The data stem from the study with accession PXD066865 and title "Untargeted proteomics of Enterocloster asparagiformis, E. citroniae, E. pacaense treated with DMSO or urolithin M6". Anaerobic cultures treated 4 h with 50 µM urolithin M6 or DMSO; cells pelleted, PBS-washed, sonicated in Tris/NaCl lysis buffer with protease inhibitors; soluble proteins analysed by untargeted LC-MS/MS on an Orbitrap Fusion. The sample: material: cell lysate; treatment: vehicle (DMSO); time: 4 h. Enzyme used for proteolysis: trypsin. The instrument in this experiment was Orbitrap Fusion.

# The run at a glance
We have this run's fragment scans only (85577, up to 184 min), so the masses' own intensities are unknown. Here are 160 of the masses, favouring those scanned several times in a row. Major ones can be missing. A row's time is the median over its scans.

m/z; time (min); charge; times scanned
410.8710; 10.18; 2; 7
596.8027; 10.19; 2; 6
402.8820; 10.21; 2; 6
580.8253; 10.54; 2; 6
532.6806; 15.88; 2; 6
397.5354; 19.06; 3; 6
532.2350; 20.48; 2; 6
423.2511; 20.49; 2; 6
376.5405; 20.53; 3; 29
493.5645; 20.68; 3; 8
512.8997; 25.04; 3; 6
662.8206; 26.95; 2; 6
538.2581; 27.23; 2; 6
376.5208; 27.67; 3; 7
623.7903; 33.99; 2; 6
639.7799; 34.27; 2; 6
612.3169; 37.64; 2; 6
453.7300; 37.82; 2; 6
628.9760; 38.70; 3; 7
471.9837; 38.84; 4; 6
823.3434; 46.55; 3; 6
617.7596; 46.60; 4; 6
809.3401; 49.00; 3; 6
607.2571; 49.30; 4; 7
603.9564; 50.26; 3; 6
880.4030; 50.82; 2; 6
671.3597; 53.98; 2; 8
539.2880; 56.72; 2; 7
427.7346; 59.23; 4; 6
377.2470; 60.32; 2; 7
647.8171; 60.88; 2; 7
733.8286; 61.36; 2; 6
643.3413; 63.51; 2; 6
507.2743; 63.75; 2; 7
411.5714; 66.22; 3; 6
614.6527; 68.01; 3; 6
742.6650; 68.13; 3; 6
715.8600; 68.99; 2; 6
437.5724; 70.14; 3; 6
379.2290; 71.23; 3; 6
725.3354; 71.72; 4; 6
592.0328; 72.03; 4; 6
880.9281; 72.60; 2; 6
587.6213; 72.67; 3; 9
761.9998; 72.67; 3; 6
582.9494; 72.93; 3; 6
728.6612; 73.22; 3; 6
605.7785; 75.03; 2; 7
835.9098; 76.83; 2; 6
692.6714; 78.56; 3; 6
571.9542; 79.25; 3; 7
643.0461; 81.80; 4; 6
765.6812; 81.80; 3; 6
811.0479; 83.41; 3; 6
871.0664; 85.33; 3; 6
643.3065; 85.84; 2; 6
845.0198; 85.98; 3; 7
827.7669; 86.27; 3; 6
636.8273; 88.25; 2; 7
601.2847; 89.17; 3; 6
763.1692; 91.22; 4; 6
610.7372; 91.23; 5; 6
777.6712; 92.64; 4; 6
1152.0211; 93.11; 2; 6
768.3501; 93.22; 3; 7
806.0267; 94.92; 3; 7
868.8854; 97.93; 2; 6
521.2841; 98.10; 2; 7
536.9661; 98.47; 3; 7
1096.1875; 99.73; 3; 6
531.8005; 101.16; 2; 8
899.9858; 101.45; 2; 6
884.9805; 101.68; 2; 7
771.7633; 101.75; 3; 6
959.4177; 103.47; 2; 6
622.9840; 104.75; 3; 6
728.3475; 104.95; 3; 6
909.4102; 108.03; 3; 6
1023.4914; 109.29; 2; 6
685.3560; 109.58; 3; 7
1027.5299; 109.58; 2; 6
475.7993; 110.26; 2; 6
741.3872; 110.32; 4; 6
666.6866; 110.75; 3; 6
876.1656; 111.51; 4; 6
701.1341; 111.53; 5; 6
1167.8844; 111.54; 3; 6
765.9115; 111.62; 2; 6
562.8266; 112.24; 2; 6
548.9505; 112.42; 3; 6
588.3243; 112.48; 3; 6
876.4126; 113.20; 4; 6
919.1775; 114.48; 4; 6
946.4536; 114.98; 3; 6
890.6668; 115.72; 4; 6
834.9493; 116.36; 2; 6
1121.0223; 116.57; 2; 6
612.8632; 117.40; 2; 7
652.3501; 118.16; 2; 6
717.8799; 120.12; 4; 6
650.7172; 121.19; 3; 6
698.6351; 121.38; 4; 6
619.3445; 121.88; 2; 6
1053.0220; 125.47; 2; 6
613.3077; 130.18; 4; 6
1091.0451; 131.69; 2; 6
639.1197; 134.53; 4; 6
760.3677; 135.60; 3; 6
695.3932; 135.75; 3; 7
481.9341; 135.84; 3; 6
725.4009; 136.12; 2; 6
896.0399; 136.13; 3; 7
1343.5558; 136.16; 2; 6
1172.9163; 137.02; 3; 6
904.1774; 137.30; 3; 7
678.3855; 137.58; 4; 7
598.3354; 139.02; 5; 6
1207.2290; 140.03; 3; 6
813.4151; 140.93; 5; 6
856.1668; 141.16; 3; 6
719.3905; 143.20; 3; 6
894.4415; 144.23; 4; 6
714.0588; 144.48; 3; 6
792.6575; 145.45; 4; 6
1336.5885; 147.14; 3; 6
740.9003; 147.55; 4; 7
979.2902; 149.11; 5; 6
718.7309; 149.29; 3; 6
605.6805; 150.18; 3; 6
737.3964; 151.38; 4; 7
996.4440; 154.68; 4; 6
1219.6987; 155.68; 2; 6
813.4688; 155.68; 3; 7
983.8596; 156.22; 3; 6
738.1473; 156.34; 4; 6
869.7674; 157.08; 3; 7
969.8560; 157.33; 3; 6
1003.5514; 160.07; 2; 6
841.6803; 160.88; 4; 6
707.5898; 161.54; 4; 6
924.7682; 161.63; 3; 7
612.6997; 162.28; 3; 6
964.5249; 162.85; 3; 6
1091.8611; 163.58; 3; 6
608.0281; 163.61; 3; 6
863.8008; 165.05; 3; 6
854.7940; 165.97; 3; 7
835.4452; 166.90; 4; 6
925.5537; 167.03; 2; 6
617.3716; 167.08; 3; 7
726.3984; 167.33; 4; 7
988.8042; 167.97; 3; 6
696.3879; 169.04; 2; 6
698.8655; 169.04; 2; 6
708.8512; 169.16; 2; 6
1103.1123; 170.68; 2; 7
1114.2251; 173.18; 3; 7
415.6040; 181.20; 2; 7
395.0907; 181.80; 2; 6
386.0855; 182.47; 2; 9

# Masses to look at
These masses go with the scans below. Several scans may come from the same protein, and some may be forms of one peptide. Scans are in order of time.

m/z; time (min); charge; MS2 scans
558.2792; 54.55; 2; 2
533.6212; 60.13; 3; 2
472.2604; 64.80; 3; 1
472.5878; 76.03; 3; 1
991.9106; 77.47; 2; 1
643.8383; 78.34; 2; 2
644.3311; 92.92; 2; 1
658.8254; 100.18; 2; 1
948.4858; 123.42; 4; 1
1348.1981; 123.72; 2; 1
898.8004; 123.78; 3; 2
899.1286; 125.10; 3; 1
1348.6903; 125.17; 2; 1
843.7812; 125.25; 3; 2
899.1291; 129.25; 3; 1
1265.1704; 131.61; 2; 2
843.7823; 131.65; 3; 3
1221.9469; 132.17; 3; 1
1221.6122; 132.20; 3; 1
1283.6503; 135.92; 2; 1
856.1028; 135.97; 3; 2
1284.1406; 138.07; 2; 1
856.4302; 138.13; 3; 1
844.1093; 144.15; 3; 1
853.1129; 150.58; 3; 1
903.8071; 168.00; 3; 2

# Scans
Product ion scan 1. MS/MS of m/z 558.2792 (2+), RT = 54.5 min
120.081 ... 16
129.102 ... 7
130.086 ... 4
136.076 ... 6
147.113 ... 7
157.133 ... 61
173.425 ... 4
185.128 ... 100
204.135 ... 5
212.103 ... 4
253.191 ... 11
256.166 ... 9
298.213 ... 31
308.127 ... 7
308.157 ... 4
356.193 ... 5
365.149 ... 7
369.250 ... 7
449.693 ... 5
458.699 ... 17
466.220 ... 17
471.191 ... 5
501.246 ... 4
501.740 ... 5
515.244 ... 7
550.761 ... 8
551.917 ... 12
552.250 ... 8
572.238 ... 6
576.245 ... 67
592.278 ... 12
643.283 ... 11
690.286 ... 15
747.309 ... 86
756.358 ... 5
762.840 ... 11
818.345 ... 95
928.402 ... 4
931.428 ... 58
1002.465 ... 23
Fragment annotation:
129.102 → y1-H2O
130.086 → y1-NH3
147.113 → y1
157.133 → a2
185.128 → b2
204.135 → y2
212.103 → int. NP
256.166 → int. ALA
298.213 → b3
356.193 → int. LAGN
365.149 → y3
369.250 → b4
466.220 → y9++
501.740 → y10++
576.245 → y5
690.286 → y6
747.309 → y7
818.345 → y8
931.428 → y9
1002.465 → y10
Call: IALAGNPNC[+58.0055]GK [fairly confident]

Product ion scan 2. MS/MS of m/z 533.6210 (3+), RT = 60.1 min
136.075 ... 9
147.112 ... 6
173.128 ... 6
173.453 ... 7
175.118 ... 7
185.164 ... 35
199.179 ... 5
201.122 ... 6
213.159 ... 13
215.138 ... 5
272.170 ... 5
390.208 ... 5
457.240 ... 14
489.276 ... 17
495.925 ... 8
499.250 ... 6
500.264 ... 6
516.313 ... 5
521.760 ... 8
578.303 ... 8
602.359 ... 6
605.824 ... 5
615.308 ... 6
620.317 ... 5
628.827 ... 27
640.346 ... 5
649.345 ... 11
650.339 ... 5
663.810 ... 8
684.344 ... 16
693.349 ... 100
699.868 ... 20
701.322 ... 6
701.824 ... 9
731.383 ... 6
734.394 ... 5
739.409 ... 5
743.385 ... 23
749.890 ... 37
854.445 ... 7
Fragment annotation:
173.128 → a2
175.118 → y1
201.122 → b2
390.208 → y3
489.276 → y4
495.925 → y13+++
499.250 → b9++
602.359 → y5
605.824 → y10++
649.345 → y11++
699.868 → y12++
743.385 → y13++
854.445 → y7
Call: LSTSDKIDHIVTNR [confident]

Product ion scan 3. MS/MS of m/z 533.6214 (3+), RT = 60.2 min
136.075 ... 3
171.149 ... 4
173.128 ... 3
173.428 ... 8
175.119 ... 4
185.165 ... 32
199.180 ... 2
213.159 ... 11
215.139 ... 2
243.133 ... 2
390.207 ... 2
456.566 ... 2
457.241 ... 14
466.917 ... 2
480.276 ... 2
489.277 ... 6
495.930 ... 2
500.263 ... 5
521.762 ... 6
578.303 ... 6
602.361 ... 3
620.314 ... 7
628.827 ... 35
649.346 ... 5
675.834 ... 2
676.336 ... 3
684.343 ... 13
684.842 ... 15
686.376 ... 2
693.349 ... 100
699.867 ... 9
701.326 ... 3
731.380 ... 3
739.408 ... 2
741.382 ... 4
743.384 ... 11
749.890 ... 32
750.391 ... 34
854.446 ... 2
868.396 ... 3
Same precursor as scan 2 and at about the same time. The peaks in common include scan 2's y1, y3, y4, y5, y7, y11++, y12++ and y13++.
Fragment annotation:
173.128 → a2
175.119 → y1
390.207 → y3
466.917 → y12+++
489.277 → y4
602.361 → y5
649.346 → y11++
699.867 → y12++
743.384 → y13++
854.446 → y7
Call: LSTSDKIDHIVTNR [fairly confident] / VLETLEHRPSNFR via the M+1 peak [doubtful]

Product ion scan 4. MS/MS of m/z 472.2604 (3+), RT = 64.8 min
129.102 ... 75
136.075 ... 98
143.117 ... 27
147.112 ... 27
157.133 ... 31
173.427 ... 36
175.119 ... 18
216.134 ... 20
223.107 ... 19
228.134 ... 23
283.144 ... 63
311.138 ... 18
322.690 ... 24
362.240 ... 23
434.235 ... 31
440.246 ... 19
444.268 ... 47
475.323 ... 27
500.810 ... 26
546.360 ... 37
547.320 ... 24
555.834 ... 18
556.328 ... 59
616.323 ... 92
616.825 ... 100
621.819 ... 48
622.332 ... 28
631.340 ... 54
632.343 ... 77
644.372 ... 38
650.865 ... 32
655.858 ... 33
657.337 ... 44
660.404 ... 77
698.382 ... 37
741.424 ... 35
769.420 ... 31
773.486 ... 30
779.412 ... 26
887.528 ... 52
Fragment annotation:
129.102 → y1-H2O
147.112 → y1
362.240 → y3
444.268 → y8++
475.323 → y4
500.810 → y9++
546.360 → y5
555.834 → y10-H2O++
556.328 → y10-NH3++
650.865 → y12++
660.404 → y6
773.486 → y7
887.528 → y8
Call: NGDQININALSKK [confident]

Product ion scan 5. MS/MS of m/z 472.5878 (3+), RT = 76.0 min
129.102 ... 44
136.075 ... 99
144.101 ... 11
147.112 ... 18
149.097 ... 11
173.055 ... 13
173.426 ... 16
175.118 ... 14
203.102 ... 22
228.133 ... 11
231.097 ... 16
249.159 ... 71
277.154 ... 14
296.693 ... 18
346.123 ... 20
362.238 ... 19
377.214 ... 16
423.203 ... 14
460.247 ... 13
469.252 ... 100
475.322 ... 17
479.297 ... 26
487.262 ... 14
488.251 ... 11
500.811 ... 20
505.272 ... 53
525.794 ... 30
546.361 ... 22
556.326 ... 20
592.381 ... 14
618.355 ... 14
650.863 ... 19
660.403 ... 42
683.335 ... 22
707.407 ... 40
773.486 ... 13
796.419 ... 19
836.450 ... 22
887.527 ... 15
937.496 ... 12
Against scan 4, this peptide measures about 0.98 Da heavier. Recurring here: scan 4's y3, y4, y5, y6, y7, y8, y9++ and y12++.
Fragment annotation:
129.102 → y1-H2O
147.112 → y1
173.055 → b2
362.238 → y3
475.322 → y4
500.811 → y9++
546.361 → y5
556.326 → y10-NH3++
650.863 → y12++
660.403 → y6
773.486 → y7
887.527 → y8
Call: N[+0.9840]GDQININALSKK [confident]

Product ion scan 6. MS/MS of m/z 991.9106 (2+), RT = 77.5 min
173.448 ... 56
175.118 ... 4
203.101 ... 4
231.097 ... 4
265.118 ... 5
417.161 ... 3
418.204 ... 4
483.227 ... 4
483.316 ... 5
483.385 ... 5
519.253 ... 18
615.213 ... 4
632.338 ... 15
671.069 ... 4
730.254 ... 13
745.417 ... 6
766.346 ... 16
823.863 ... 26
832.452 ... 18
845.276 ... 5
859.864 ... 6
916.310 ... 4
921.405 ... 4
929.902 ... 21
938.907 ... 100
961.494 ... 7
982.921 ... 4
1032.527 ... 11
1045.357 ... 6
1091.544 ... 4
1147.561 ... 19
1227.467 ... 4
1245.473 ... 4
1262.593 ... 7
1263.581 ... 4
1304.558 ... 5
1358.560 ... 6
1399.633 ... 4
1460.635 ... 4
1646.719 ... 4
Fragment annotation:
175.118 → y1
418.204 → y3
519.253 → y4
632.338 → y5
745.417 → y6
832.452 → y7
961.494 → y8
982.921 → parent-NH3++
1032.527 → y9
1147.561 → y10
1262.593 → y11
Call: GAEEAM[+15.9949]DDDAESIITNER via the M+1 peak [fairly confident]

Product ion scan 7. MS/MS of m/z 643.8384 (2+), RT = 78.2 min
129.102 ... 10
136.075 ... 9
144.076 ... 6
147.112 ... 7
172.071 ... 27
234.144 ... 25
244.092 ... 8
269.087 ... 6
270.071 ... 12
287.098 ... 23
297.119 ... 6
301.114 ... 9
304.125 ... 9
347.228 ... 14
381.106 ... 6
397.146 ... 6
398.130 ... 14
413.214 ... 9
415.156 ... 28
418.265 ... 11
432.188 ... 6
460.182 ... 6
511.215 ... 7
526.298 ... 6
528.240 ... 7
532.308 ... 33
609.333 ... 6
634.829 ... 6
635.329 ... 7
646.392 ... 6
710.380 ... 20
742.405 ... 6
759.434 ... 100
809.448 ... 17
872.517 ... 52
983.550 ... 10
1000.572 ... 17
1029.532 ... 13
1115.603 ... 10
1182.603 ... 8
Relative to scan 4, the neutral mass is about 128.10 Da lighter. The peaks in common include that scan's y1. Shifted by that mass: that scan's y3 to 234.144 (y2 here), y4 to 347.228 (y3 here), y5 to 418.265 (y4 here), y6 to 532.308 (y5 here), y8 to 759.434 (y7 here).
Fragment annotation:
129.102 → y1-H2O
144.076 → a2
147.112 → y1
172.071 → b2
234.144 → y2
244.092 → int. DQ
269.087 → b3-H2O
270.071 → b3-NH3
287.098 → b3
301.114 → int. GDQ
347.228 → y3
397.146 → b4-H2O
398.130 → b4-NH3
413.214 → int. NINA
415.156 → b4
418.265 → y4
511.215 → b5-NH3
528.240 → b5
532.308 → y5
634.829 → parent-H2O++
635.329 → parent-NH3++
742.405 → y7-NH3
759.434 → y7
872.517 → y8
983.550 → y9-NH3
1000.572 → y9
1115.603 → y10
Call: NGDQININALSK [confident]

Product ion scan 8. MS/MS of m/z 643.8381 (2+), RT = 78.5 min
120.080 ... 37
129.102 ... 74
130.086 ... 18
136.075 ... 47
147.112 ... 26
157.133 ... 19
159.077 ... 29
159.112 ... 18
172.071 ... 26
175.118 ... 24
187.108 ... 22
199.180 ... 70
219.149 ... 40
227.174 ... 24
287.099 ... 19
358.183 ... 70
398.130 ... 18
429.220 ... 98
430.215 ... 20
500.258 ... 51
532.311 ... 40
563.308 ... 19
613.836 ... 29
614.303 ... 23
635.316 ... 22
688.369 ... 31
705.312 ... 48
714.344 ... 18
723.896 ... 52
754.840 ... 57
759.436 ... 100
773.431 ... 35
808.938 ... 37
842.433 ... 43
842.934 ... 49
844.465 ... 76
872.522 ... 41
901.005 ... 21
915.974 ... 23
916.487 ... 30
The same precursor as scan 7 and at about the same time. The peaks in common include scan 7's b2, b3, y1, y5, y7 and y8.
Fragment annotation:
129.102 → y1-H2O
130.086 → y1-NH3
147.112 → y1
172.071 → b2
287.099 → b3
398.130 → b4-NH3
532.311 → y5
759.436 → y7
872.522 → y8
Call: NGDQININALSK [confident]

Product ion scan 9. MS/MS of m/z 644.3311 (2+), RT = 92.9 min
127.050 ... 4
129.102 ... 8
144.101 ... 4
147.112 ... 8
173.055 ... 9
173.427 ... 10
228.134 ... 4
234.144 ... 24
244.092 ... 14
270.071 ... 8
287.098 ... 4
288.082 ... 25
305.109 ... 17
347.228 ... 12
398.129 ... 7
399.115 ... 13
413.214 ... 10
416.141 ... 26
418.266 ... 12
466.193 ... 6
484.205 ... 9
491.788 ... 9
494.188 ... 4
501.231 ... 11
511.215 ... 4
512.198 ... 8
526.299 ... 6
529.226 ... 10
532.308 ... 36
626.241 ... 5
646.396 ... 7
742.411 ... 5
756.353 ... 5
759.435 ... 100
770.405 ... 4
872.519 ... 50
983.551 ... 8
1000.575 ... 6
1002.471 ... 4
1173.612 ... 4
Relative to scan 7, this peptide measures about 0.99 Da heavier. Shared peaks include scan 7's y1, y2, y3, y4, y5, y7, y8 and y9. Moved by the same mass: that scan's b2 to 173.055, b3 to 288.082, b4 to 416.141, b5 to 529.226.
Fragment annotation:
129.102 → y1-H2O
147.112 → y1
173.055 → b2
228.134 → int. IN
234.144 → y2
244.092 → int. DQ
270.071 → b3-H2O
288.082 → b3
347.228 → y3
398.129 → b4-H2O
399.115 → b4-NH3
413.214 → int. NINA
416.141 → b4
418.266 → y4
491.788 → y9-H2O++
501.231 → a5
511.215 → b5-H2O
512.198 → b5-NH3
529.226 → b5
532.308 → y5
626.241 → b6-NH3
742.411 → y7-NH3
756.353 → b7
759.435 → y7
872.519 → y8
983.551 → y9-NH3
1000.575 → y9
Call: N[+0.9840]GDQININALSK [fairly confident]

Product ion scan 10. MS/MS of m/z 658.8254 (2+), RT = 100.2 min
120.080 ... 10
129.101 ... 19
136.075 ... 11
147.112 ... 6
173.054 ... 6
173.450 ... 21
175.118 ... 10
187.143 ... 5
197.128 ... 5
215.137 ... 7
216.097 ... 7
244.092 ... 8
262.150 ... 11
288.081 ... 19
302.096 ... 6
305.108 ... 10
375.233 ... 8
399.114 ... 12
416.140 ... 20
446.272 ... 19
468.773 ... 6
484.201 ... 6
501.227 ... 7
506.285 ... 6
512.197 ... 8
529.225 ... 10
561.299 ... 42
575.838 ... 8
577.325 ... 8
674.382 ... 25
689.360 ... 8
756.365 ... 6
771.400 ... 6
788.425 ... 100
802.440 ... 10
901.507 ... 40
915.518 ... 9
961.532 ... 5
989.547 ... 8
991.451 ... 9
Fragment annotation:
173.054 → b2
175.118 → y1
216.097 → int. DQ-CO
244.092 → int. DQ
262.150 → y2
288.081 → b3
375.233 → y3
399.114 → b4-NH3
416.140 → b4
446.272 → y4
501.227 → a5
506.285 → y9-H2O++
512.197 → b5-NH3
529.225 → b5
561.299 → y5
674.382 → y6
771.400 → y7-NH3
788.425 → y7
901.507 → y8
Call: N[+0.9840]GDQINIDALSR [fairly confident]

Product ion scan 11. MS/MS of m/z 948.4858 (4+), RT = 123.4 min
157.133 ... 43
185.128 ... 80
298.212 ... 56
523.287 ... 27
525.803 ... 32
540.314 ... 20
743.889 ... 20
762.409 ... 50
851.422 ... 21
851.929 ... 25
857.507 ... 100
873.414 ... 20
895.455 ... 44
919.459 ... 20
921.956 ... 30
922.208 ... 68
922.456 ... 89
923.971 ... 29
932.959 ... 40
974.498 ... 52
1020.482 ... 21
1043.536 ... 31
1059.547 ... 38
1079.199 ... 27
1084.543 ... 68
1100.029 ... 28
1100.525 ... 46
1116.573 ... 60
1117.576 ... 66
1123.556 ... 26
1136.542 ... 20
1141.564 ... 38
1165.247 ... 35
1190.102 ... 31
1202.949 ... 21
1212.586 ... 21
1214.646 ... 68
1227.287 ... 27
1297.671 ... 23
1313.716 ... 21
Fragment annotation:
157.133 → a2
185.128 → b2
298.212 → b3
523.287 → b6-NH3
540.314 → b6
857.507 → y8
895.455 → y16++
923.971 → y17++
974.498 → y18++
1059.547 → y20++
1084.543 → y30+++
1116.573 → y21++
1141.564 → y32+++
1165.247 → y33+++
1190.102 → y22++
1202.949 → y34+++
1214.646 → y11
1313.716 → y12
Call: IALAGNPNC[+58.0055]GKTTLFNGLTGSNQFVGNWPGVTVEKK [fairly confident]

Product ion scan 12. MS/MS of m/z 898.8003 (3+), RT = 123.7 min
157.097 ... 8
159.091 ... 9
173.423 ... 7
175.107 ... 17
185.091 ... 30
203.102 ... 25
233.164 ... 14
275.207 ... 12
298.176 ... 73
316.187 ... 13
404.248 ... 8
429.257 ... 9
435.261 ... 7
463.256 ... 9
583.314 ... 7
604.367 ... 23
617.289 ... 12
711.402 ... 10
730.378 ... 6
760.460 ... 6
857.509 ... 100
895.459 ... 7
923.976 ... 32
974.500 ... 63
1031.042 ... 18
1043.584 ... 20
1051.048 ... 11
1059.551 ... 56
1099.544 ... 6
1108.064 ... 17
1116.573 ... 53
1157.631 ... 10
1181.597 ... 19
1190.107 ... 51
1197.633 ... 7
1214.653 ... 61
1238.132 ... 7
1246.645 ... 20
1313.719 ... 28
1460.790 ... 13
Against scan 11, this peptide measures about 1096.54 Da lighter. The peaks in common include that scan's y11, y12, y16++, y17++, y18++, y20++, y21++ and y22++.
Fragment annotation:
157.097 → int. VG
159.091 → imm W
175.107 → a2
185.091 → b2-H2O
203.102 → b2
275.207 → y2
298.176 → b3-H2O
316.187 → b3
404.248 → y3
429.257 → y8++
435.261 → a4
463.256 → b4
604.367 → y5
617.289 → b6-NH3
730.378 → b7-NH3
760.460 → y7
857.509 → y8
895.459 → y16++
923.976 → y17++
974.500 → y18++
1031.042 → y19++
1043.584 → y9
1051.048 → y20-NH3++
1059.551 → y20++
1108.064 → y21-NH3++
1116.573 → y21++
1157.631 → y10
1181.597 → y22-NH3++
1190.107 → y22++
1197.633 → y11-NH3
1214.653 → y11
1238.132 → y23-NH3++
1246.645 → y23++
1313.719 → y12
1460.790 → y13
Call: TTLFNGLTGSNQFVGNWPGVTVEKK [confident]

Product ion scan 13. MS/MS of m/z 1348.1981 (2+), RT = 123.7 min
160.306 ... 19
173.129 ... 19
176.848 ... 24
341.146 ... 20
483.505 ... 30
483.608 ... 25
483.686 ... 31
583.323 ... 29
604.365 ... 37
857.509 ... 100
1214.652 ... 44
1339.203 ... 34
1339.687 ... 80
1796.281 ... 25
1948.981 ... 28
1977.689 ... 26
Fragment annotation:
604.365 → y5
857.509 → y8
1214.652 → y11
1339.203 → parent-NH3++
Call: TTLFNGLTGSNQFVGNWPGVTVEKK via the M+1 peak [tentative]

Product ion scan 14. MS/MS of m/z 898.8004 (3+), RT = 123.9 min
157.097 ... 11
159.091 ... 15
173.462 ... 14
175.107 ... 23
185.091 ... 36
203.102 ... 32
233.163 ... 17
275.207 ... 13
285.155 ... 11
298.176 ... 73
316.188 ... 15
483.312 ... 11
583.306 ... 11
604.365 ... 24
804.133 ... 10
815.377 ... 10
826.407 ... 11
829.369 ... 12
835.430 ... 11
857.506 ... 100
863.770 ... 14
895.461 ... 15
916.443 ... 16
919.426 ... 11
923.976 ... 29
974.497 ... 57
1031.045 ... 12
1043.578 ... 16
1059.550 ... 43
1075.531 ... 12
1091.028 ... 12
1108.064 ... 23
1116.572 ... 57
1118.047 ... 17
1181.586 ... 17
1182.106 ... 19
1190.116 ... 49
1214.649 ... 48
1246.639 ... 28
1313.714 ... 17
Same precursor as scan 12 and at about the same time. The peaks in common include that scan's y16++, y17++, y18++, y19++, y20++, y21++, y22++ and y23++.
Fragment annotation:
157.097 → int. VG
159.091 → imm W
175.107 → a2
185.091 → b2-H2O
203.102 → b2
275.207 → y2
285.155 → int. NGL
298.176 → b3-H2O
316.188 → b3
583.306 → int. PGVTVE
604.365 → y5
857.506 → y8
895.461 → y16++
923.976 → y17++
974.497 → y18++
1031.045 → y19++
1043.578 → y9
1059.550 → y20++
1108.064 → y21-NH3++
1116.572 → y21++
1181.586 → y22-NH3++
1190.116 → y22++
1214.649 → y11
1246.639 → y23++
1313.714 → y12
Call: TTLFNGLTGSNQFVGNWPGVTVEKK [confident]

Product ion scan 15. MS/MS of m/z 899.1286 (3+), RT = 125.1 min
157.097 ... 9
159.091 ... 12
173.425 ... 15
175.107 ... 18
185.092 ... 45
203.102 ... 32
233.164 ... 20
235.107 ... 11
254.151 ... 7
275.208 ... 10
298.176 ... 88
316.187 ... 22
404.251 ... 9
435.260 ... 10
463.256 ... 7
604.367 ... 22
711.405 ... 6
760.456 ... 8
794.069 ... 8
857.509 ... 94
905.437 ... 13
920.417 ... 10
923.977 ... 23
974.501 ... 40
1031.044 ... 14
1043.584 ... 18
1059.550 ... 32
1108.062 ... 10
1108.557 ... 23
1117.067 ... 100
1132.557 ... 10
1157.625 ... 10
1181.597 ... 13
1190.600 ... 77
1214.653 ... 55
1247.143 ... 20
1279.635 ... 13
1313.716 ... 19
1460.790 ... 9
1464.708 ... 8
Relative to scan 14, this peptide measures about 0.98 Da heavier. The peaks in common include scan 14's y8, y9, y11, y12, y17++, y18++, y19++ and y20++. Moved by the same mass, divided by the ion's charge: that scan's y21++ to 1117.067, y22++ to 1190.600, y23++ to 1247.143.
Fragment annotation:
157.097 → int. VG
159.091 → imm W
175.107 → a2
185.092 → b2-H2O
203.102 → b2
254.151 → int. PGV
275.208 → y2
298.176 → b3-H2O
316.187 → b3
404.251 → y3
435.260 → a4
463.256 → b4
604.367 → y5
760.456 → y7
794.069 → y22+++
857.509 → y8
923.977 → y17++
974.501 → y18++
1031.044 → y19++
1043.584 → y9
1059.550 → y20++
1108.062 → y21-H2O++
1108.557 → y21-NH3++
1117.067 → y21++
1157.625 → y10
1181.597 → y22-H2O++
1190.600 → y22++
1214.653 → y11
1247.143 → y23++
1313.716 → y12
1460.790 → y13
1464.708 → b14-NH3
Call: TTLFN[+0.9840]GLTGSNQFVGNWPGVTVEKK [confident]

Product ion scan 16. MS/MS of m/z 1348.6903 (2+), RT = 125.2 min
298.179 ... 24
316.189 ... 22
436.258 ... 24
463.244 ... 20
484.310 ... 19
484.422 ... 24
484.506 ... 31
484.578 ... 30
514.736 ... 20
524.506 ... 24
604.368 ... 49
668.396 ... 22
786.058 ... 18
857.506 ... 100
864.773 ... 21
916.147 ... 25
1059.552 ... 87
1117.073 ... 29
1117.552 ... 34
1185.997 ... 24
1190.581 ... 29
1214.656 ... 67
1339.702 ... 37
Fragment annotation:
298.179 → b3-H2O
316.189 → b3
604.368 → y5
857.506 → y8
1059.552 → y20++
1117.073 → y21++
1190.581 → y22++
1214.656 → y11
1339.702 → parent-NH3++
Call: TTLFN[+0.9840]GLTGSNQFVGNWPGVTVEKK via the M+1 peak [leaning] / TTLFNGLTGSN[+0.9840]QFVGNWPGVTVEKK via the M+1 peak [doubtful]

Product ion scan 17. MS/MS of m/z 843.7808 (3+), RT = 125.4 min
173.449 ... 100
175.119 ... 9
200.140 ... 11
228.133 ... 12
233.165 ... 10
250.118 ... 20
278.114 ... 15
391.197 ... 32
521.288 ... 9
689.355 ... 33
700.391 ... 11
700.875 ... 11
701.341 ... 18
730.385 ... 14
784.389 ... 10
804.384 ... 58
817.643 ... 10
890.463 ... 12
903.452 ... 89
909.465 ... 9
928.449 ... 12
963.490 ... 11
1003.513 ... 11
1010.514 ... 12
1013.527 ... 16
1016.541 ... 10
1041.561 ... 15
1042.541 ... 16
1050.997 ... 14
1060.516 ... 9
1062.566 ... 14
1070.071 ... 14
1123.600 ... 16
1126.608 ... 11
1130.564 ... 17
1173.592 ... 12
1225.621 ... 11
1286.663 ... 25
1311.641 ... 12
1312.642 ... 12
Fragment annotation:
175.119 → y1
200.140 → int. LN-CO
228.133 → int. LN
250.118 → a2
278.114 → b2
391.197 → b3
689.355 → y6
700.391 → b12++
804.384 → y7
890.463 → b7
903.452 → y8
1013.527 → y18++
1016.541 → y9
1070.071 → y19++
1126.608 → y20++
1130.564 → y10
1173.592 → b10
1286.663 → b11
Call: NYLITERPDAILNIVDGTNLER [confident]

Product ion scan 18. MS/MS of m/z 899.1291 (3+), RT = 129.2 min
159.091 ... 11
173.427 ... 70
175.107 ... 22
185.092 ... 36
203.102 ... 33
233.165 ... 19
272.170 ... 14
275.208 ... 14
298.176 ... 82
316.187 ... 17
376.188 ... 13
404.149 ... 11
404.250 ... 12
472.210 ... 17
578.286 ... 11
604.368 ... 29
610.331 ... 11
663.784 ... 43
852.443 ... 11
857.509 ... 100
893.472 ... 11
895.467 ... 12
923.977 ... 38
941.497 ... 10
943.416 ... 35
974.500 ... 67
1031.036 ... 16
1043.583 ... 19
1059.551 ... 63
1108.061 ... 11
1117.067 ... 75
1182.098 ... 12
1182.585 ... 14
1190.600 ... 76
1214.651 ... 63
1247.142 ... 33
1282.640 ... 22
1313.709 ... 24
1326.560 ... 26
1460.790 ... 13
The same precursor as scan 15, but 4 min later. Shared peaks include scan 15's y13, y17++, y18++, y19++, y20++, y21++, y22++ and y23++.
Fragment annotation:
159.091 → imm W
175.107 → a2
185.092 → b2-H2O
203.102 → b2
275.208 → y2
298.176 → b3-H2O
316.187 → b3
376.188 → int. LFN[+0.9840]
404.250 → y3
578.286 → b5
604.368 → y5
857.509 → y8
895.467 → y16++
923.977 → y17++
974.500 → y18++
1031.036 → y19++
1043.583 → y9
1059.551 → y20++
1108.061 → y21-H2O++
1117.067 → y21++
1190.600 → y22++
1214.651 → y11
1247.142 → y23++
1313.709 → y12
1460.790 → y13
Call: TTLFN[+0.9840]GLTGSNQFVGNWPGVTVEKK [confident]

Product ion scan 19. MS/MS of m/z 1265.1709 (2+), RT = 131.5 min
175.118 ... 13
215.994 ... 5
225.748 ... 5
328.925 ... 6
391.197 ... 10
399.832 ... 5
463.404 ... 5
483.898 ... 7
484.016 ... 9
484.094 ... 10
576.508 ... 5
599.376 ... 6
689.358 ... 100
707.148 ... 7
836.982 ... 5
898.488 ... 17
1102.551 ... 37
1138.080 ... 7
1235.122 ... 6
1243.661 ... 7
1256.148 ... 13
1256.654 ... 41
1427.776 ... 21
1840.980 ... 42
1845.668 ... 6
Same neutral mass as scan 17, in a different charge state, but 6 min later. The peaks in common include scan 17's b3, y1 and y6.
Fragment annotation:
175.118 → y1
391.197 → b3
689.358 → y6
898.488 → y16++
1102.551 → b9
1243.661 → y11
1256.654 → parent-NH3++
1427.776 → y13
1840.980 → b16
Call: NYLITERPDAILNIVDGTNLER [fairly confident]

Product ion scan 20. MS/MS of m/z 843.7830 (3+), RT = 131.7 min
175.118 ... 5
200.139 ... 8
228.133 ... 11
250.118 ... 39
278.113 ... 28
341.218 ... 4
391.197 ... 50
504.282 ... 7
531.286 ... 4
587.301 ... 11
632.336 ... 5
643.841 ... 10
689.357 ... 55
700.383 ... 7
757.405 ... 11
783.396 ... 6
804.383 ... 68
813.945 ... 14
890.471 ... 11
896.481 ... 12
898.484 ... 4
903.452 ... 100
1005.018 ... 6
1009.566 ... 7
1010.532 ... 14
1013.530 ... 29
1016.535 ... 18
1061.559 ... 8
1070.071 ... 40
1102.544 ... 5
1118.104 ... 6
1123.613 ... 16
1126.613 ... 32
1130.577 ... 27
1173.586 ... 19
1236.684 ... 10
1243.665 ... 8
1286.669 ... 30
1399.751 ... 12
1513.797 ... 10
Same neutral mass as scan 19, in a different charge state and at about the same time. Recurring here: that scan's b3, b9, y1, y6, y11 and y16++.
Fragment annotation:
175.118 → y1
200.139 → int. LN-CO
228.133 → int. LN
250.118 → a2
278.113 → b2
341.218 → int. ILN
391.197 → b3
504.282 → b4
531.286 → y4
587.301 → b10++
632.336 → y5
643.841 → b11++
689.357 → y6
700.383 → b12++
757.405 → b13++
804.383 → y7
813.945 → b14++
890.471 → b7
898.484 → y16++
903.452 → y8
1005.018 → y18-NH3++
1013.530 → y18++
1016.535 → y9
1061.559 → y19-NH3++
1070.071 → y19++
1102.544 → b9
1118.104 → y20-NH3++
1126.613 → y20++
1130.577 → y10
1173.586 → b10
1243.665 → y11
1286.669 → b11
1399.751 → b12
1513.797 → b13
Call: NYLITERPDAILNIVDGTNLER [confident]

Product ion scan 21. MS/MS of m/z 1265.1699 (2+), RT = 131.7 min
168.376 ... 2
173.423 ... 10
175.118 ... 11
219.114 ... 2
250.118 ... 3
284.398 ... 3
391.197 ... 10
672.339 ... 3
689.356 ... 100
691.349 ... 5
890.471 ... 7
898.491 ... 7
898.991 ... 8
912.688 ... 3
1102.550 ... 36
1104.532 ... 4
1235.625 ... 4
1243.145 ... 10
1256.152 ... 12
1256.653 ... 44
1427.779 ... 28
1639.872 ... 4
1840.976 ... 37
Same neutral mass as scan 20, in a different charge state and at about the same time. The peaks in common include scan 20's b3, b7, b9, y1, y6 and y16++.
Fragment annotation:
175.118 → y1
250.118 → a2
391.197 → b3
689.356 → y6
890.471 → b7
898.491 → y16++
898.991 → y16++ iso1
1102.550 → b9
1256.152 → parent-H2O++
1256.653 → parent-NH3++
1427.779 → y13
1639.872 → y15
1840.976 → b16
Call: NYLITERPDAILNIVDGTNLER [fairly confident]

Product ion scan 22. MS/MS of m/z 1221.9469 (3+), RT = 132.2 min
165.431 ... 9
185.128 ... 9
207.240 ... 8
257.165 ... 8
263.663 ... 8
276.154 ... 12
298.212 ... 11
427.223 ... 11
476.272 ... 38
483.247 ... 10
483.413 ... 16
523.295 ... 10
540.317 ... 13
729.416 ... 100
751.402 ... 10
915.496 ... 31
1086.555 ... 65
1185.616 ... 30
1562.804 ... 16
Fragment annotation:
185.128 → b2
276.154 → y2
298.212 → b3
476.272 → y4
523.295 → b6-NH3
540.317 → b6
729.416 → y7
751.402 → b8
915.496 → y8
1086.555 → y10
1185.616 → y11
Call: IALAGNPNC[+58.0055]GKTTLFNGLTGSNQFVGNWPGVTVEK via the M+1 peak [leaning] / IALAGNPNC[+58.0055]GKTTLFN[+0.9840]GLTGSNQFVGNWPGVTVEK [doubtful]

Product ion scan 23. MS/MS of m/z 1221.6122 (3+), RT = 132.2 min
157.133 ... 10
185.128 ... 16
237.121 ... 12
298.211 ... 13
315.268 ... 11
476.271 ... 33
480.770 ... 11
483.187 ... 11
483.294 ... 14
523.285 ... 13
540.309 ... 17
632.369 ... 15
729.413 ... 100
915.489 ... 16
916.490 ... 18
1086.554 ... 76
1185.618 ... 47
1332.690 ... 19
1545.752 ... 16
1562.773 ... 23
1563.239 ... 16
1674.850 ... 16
Relative to scan 11, the neutral mass is about 128.10 Da lighter. Recurring here: that scan's b2, b3 and b6. Shifted by that mass: that scan's y8 to 729.413 (y7 here), y11 to 1086.554 (y10 here), y12 to 1185.618 (y11 here).
Fragment annotation:
157.133 → a2
185.128 → b2
298.211 → b3
476.271 → y4
523.285 → b6-NH3
540.309 → b6
729.413 → y7
915.489 → y8
916.490 → y8 iso1
1086.554 → y10
1185.618 → y11
1332.690 → y12
Call: IALAGNPNC[+58.0055]GKTTLFNGLTGSNQFVGNWPGVTVEK [fairly confident]

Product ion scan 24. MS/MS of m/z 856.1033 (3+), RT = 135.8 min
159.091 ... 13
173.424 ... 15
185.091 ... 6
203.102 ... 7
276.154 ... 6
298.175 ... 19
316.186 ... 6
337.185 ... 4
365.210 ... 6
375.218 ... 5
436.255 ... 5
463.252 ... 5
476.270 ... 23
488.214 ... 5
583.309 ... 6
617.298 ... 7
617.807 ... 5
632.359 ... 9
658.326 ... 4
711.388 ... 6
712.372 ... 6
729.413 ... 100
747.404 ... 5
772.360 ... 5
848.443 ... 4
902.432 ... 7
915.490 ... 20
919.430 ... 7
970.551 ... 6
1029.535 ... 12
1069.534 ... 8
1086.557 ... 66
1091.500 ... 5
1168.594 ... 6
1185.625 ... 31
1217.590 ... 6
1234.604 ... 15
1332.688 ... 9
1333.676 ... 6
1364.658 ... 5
Relative to scan 12, the neutral mass is about 128.09 Da lighter. Recurring here: that scan's b2, b3 and b4. Moved by the same mass, divided by the ion's charge: scan 12's y3 to 276.154 (y2 here), y5 to 476.270 (y4 here), y7 to 632.359 (y6 here), y8 to 729.413 (y7 here), y8++ to 365.210 (y7++ here).
Fragment annotation:
159.091 → imm W
185.091 → b2-H2O
203.102 → b2
276.154 → y2
298.175 → b3-H2O
316.186 → b3
365.210 → y7++
375.218 → y3
463.252 → b4
476.270 → y4
583.309 → int. PGVTVE
617.298 → b6-NH3
632.359 → y6
729.413 → y7
747.404 → b7
848.443 → b8
915.490 → y8
1029.535 → y9
1069.534 → y10-NH3
1086.557 → y10
1168.594 → y11-NH3
1185.625 → y11
1217.590 → b12-NH3
1234.604 → b12
1332.688 → y12
1364.658 → b13-NH3
Call: TTLFNGLTGSNQFVGNWPGVTVEK [confident]

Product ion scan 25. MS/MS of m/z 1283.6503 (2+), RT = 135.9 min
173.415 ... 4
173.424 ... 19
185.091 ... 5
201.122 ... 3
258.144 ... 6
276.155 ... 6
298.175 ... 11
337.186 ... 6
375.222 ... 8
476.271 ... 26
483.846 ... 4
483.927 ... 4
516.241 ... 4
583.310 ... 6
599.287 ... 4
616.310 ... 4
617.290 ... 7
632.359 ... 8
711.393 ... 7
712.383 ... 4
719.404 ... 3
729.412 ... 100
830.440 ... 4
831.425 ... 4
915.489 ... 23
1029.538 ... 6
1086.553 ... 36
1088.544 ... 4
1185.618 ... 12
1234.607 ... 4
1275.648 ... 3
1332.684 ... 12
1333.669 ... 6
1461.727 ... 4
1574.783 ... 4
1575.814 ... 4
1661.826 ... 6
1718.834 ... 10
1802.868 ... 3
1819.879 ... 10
The same neutral mass as scan 24, in a different charge state and at about the same time. Recurring here: that scan's y4, y6, y7, y8, y9, y10, y11 and y12.
Fragment annotation:
185.091 → b2-H2O
201.122 → int. VT
258.144 → y2-H2O
276.155 → y2
298.175 → b3-H2O
375.222 → y3
476.271 → y4
583.310 → int. PGVTVE
616.310 → b6-H2O
617.290 → b6-NH3
632.359 → y6
711.393 → y7-H2O
712.383 → y7-NH3
729.412 → y7
830.440 → b8-H2O
831.425 → y15++
915.489 → y8
1029.538 → y9
1086.553 → y10
1088.544 → b11-H2O
1185.618 → y11
1234.607 → b12
1332.684 → y12
1574.783 → y14
1661.826 → y15
1718.834 → y16
1802.868 → y17-NH3
1819.879 → y17
Call: TTLFNGLTGSNQFVGNWPGVTVEK [confident]

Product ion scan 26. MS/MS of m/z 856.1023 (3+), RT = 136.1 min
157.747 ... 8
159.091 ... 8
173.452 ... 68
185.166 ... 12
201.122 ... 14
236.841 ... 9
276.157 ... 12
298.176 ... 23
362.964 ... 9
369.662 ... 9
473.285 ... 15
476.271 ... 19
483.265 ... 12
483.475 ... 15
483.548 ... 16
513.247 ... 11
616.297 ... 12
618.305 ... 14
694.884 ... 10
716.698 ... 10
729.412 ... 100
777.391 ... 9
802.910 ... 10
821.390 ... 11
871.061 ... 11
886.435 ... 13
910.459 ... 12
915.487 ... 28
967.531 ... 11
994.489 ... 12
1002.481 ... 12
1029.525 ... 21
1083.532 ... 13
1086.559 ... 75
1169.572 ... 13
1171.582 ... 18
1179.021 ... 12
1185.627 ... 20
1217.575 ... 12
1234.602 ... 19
Same neutral mass as scan 25, in a different charge state and at about the same time. The peaks in common include that scan's b12, y2, y4, y7, y8, y9, y10 and y11.
Fragment annotation:
159.091 → imm W
201.122 → int. VT
276.157 → y2
298.176 → b3-H2O
476.271 → y4
616.297 → b6-H2O
729.412 → y7
910.459 → y17++
915.487 → y8
1029.525 → y9
1086.559 → y10
1185.627 → y11
1217.575 → b12-NH3
1234.602 → b12
Call: TTLFNGLTGSNQFVGNWPGVTVEK [fairly confident]

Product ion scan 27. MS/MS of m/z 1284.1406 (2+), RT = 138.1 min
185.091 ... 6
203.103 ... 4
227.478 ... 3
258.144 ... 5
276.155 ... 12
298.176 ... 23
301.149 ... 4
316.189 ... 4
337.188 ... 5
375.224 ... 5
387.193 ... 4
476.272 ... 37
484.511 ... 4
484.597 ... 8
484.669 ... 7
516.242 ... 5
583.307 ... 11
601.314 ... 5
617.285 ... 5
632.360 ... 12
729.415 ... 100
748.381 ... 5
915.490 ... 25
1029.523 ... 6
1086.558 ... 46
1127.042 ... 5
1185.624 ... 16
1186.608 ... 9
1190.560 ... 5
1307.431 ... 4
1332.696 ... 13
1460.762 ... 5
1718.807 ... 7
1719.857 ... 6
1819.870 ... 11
Relative to scan 24, the neutral mass is about 0.98 Da heavier. Recurring here: that scan's y3, y4, y6, y7, y8, y10, y11 and y12. Shifted by that mass: that scan's b7 to 748.381.
Fragment annotation:
185.091 → b2-H2O
203.103 → b2
258.144 → y2-H2O
276.155 → y2
298.176 → b3-H2O
316.189 → b3
375.224 → y3
476.272 → y4
583.307 → int. PGVTVE
632.360 → y6
729.415 → y7
748.381 → b7
915.490 → y8
1086.558 → y10
1185.624 → y11
1332.696 → y12
1460.762 → y13
Call: TTLFN[+0.9840]GLTGSNQFVGNWPGVTVEK [fairly confident] / TTLFNGLTGSN[+0.9840]QFVGNWPGVTVEK [doubtful]

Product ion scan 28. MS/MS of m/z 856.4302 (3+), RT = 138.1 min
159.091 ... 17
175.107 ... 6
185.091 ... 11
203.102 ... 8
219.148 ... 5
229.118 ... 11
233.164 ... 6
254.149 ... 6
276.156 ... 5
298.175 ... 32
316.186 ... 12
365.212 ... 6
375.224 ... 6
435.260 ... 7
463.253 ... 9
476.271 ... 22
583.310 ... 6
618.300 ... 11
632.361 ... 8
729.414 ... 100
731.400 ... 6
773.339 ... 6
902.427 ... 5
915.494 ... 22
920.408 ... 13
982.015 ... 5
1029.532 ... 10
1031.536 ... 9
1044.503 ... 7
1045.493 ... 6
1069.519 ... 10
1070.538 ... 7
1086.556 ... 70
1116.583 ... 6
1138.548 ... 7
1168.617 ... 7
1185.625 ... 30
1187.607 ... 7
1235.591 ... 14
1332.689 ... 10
Same neutral mass as scan 27, at another charge and at about the same time. Recurring here: scan 27's y3, y4, y6, y7, y8, y10, y11 and y12.
Fragment annotation:
159.091 → imm W
175.107 → a2
185.091 → b2-H2O
203.102 → b2
229.118 → int. VE
254.149 → int. PGV
276.156 → y2
298.175 → b3-H2O
316.186 → b3
365.212 → y7++
375.224 → y3
435.260 → a4
463.253 → b4
476.271 → y4
583.310 → int. PGVTVE
632.361 → y6
729.414 → y7
915.494 → y8
1029.532 → y9
1044.503 → y20-NH3++
1086.556 → y10
1185.625 → y11
1235.591 → b12
1332.689 → y12
Call: TTLFN[+0.9840]GLTGSNQFVGNWPGVTVEK [leaning] / TTLFNGLTGSN[+0.9840]QFVGNWPGVTVEK [doubtful]

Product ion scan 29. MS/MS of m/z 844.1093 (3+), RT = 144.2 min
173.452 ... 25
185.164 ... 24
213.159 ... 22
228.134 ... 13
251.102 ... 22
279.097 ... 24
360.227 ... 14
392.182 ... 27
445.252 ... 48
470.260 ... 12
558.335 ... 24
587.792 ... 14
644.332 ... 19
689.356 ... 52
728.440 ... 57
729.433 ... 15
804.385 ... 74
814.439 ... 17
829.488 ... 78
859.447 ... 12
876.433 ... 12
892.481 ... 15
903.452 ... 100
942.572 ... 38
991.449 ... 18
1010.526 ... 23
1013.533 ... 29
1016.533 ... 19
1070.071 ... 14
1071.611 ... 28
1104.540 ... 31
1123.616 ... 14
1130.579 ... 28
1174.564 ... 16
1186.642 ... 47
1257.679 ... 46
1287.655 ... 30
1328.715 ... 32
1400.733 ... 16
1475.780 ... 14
Compared with scan 20, this peptide measures about 0.98 Da heavier. The peaks in common include that scan's y6, y7, y8, y9, y10, y18++ and y19++. Moved by the same mass, divided by the ion's charge: scan 20's b2 to 279.097, b3 to 392.182, b10 to 1174.564, b10++ to 587.792, b11 to 1287.655.
Fragment annotation:
185.164 → int. IV-CO
213.159 → int. IV
228.134 → int. LN
251.102 → a2
279.097 → b2
392.182 → b3
587.792 → b10++
644.332 → b11++
689.356 → y6
804.385 → y7
814.439 → b14++
903.452 → y8
1013.533 → y18++
1016.533 → y9
1070.071 → y19++
1130.579 → y10
1174.564 → b10
1287.655 → b11
1400.733 → b12
Call: N[+0.9840]YLITERPDAILNIVDGTNLER [fairly confident]

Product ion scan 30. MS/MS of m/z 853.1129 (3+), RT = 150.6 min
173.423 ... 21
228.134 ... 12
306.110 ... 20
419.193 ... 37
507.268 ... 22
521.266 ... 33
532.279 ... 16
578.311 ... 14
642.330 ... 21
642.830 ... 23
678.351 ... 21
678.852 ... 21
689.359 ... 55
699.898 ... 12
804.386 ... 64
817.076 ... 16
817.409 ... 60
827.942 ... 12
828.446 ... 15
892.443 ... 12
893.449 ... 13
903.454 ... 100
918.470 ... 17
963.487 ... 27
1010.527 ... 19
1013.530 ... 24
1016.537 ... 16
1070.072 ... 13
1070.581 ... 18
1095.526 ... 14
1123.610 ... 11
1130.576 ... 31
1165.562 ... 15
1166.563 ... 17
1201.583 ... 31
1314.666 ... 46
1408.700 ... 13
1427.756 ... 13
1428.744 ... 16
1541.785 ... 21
Compared with scan 20, the neutral mass is about 27.99 Da heavier. The peaks in common include scan 20's y6, y7, y8, y9, y10, y18++ and y19++. Shifted by that mass: scan 20's b2 to 306.110, b3 to 419.193, b4 to 532.279, b7 to 918.470, b10 to 1201.583.
Fragment annotation:
228.134 → int. LN
306.110 → b2
419.193 → b3
532.279 → b4
689.359 → y6
804.386 → y7
827.942 → b14++
828.446 → b14++ iso1
903.454 → y8
918.470 → b7
1013.530 → y18++
1016.537 → y9
1070.072 → y19++
1070.581 → y19++ iso1
1130.576 → y10
1201.583 → b10
1314.666 → b11
1427.756 → b12
1541.785 → b13
Call: [+27.9949]-NYLITERPDAILNIVDGTNLER [leaning]

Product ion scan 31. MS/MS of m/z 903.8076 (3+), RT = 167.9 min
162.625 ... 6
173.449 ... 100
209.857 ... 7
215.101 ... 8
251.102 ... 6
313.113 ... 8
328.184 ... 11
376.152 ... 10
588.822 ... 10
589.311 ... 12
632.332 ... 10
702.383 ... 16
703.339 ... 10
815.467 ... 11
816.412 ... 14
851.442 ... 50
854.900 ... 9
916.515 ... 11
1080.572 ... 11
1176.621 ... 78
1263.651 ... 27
Fragment annotation:
215.101 → b2
251.102 → int. YS
328.184 → b3
376.152 → int. IM[+15.9949]D
588.822 → y10++
632.332 → y11++
702.383 → y6
703.339 → b6
815.467 → y7
816.412 → b7
916.515 → y8
1176.621 → y10
1263.651 → y11
Call: DVIIM[+15.9949]DLPGIYSLSPYTLEEVVAR [fairly confident]

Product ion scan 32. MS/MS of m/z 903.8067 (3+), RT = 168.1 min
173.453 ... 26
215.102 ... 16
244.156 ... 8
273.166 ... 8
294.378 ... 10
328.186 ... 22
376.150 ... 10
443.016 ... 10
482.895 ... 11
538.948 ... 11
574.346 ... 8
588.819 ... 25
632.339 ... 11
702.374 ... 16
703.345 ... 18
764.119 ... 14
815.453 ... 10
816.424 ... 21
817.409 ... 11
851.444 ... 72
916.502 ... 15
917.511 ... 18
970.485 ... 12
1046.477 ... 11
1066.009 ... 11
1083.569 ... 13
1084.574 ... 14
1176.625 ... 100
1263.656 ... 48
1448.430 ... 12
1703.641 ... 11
Same precursor as scan 31 and at about the same time. The peaks in common include scan 31's b7, y6, y7, y8, y10, y10++, y11 and y11++.
Fragment annotation:
215.102 → b2
328.186 → b3
588.819 → y10++
632.339 → y11++
702.374 → y6
703.345 → b6
815.453 → y7
816.424 → b7
916.502 → y8
970.485 → b9
1083.569 → b10
1084.574 → b10 iso1
1176.625 → y10
1263.656 → y11
Call: DVIIM[+15.9949]DLPGIYSLSPYTLEEVVAR [fairly confident]

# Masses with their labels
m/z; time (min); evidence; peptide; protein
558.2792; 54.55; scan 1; IALAGNPNC[+58.0055]GK; feoB
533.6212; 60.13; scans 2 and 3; LSTSDKIDHIVTNR; a variant or close relative of feoB
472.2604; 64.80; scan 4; NGDQININALSKK; feoB
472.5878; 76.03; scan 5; N[+0.9840]GDQININALSKK; feoB
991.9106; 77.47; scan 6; GAEEAM[+15.9949]DDDAESIITNER via the M+1 peak; a variant or close relative of feoB
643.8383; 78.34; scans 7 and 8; NGDQININALSK; feoB
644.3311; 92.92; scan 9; N[+0.9840]GDQININALSK; feoB
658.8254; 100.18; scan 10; N[+0.9840]GDQINIDALSR; a variant or close relative of feoB
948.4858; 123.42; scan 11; IALAGNPNC[+58.0055]GKTTLFNGLTGSNQFVGNWPGVTVEKK; feoB
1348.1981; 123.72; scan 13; TTLFNGLTGSNQFVGNWPGVTVEKK via the M+1 peak (uncertain); feoB, if the peptide is right
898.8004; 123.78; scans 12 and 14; TTLFNGLTGSNQFVGNWPGVTVEKK; feoB
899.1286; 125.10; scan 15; TTLFN[+0.9840]GLTGSNQFVGNWPGVTVEKK; feoB
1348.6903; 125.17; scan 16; TTLFN[+0.9840]GLTGSNQFVGNWPGVTVEKK via the M+1 peak (uncertain); feoB
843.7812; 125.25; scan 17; NYLITERPDAILNIVDGTNLER; feoB
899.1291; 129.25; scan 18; TTLFN[+0.9840]GLTGSNQFVGNWPGVTVEKK; feoB
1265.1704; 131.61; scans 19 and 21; NYLITERPDAILNIVDGTNLER; feoB
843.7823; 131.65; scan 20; NYLITERPDAILNIVDGTNLER; feoB
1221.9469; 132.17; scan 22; IALAGNPNC[+58.0055]GKTTLFNGLTGSNQFVGNWPGVTVEK via the M+1 peak (uncertain); feoB
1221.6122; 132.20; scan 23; IALAGNPNC[+58.0055]GKTTLFNGLTGSNQFVGNWPGVTVEK; feoB
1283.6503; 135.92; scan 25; TTLFNGLTGSNQFVGNWPGVTVEK; feoB
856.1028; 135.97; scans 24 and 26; TTLFNGLTGSNQFVGNWPGVTVEK; feoB
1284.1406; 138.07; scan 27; TTLFN[+0.9840]GLTGSNQFVGNWPGVTVEK; feoB
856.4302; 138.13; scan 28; TTLFN[+0.9840]GLTGSNQFVGNWPGVTVEK (site uncertain); feoB
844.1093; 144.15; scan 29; N[+0.9840]YLITERPDAILNIVDGTNLER; feoB
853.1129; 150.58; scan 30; [+27.9949]-NYLITERPDAILNIVDGTNLER (uncertain); feoB, if the peptide is right
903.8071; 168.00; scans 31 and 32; DVIIM[+15.9949]DLPGIYSLSPYTLEEVVAR; feoB

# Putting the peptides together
- Scans 1, 2, 3, 4, 5, 6, 7, 8, 9, 10, 11, 12, 14, 15, 16, 17, 18, 19, 20, 21, 22, 23, 24, 25, 26, 27, 28, 29, 31 and 32: 12 peptides of Ferrous iron transport protein B (feoB, A0A3E2VMJ9, Enterocloster citroniae) or of its close relatives. Scans 13 and 30 may belong here too.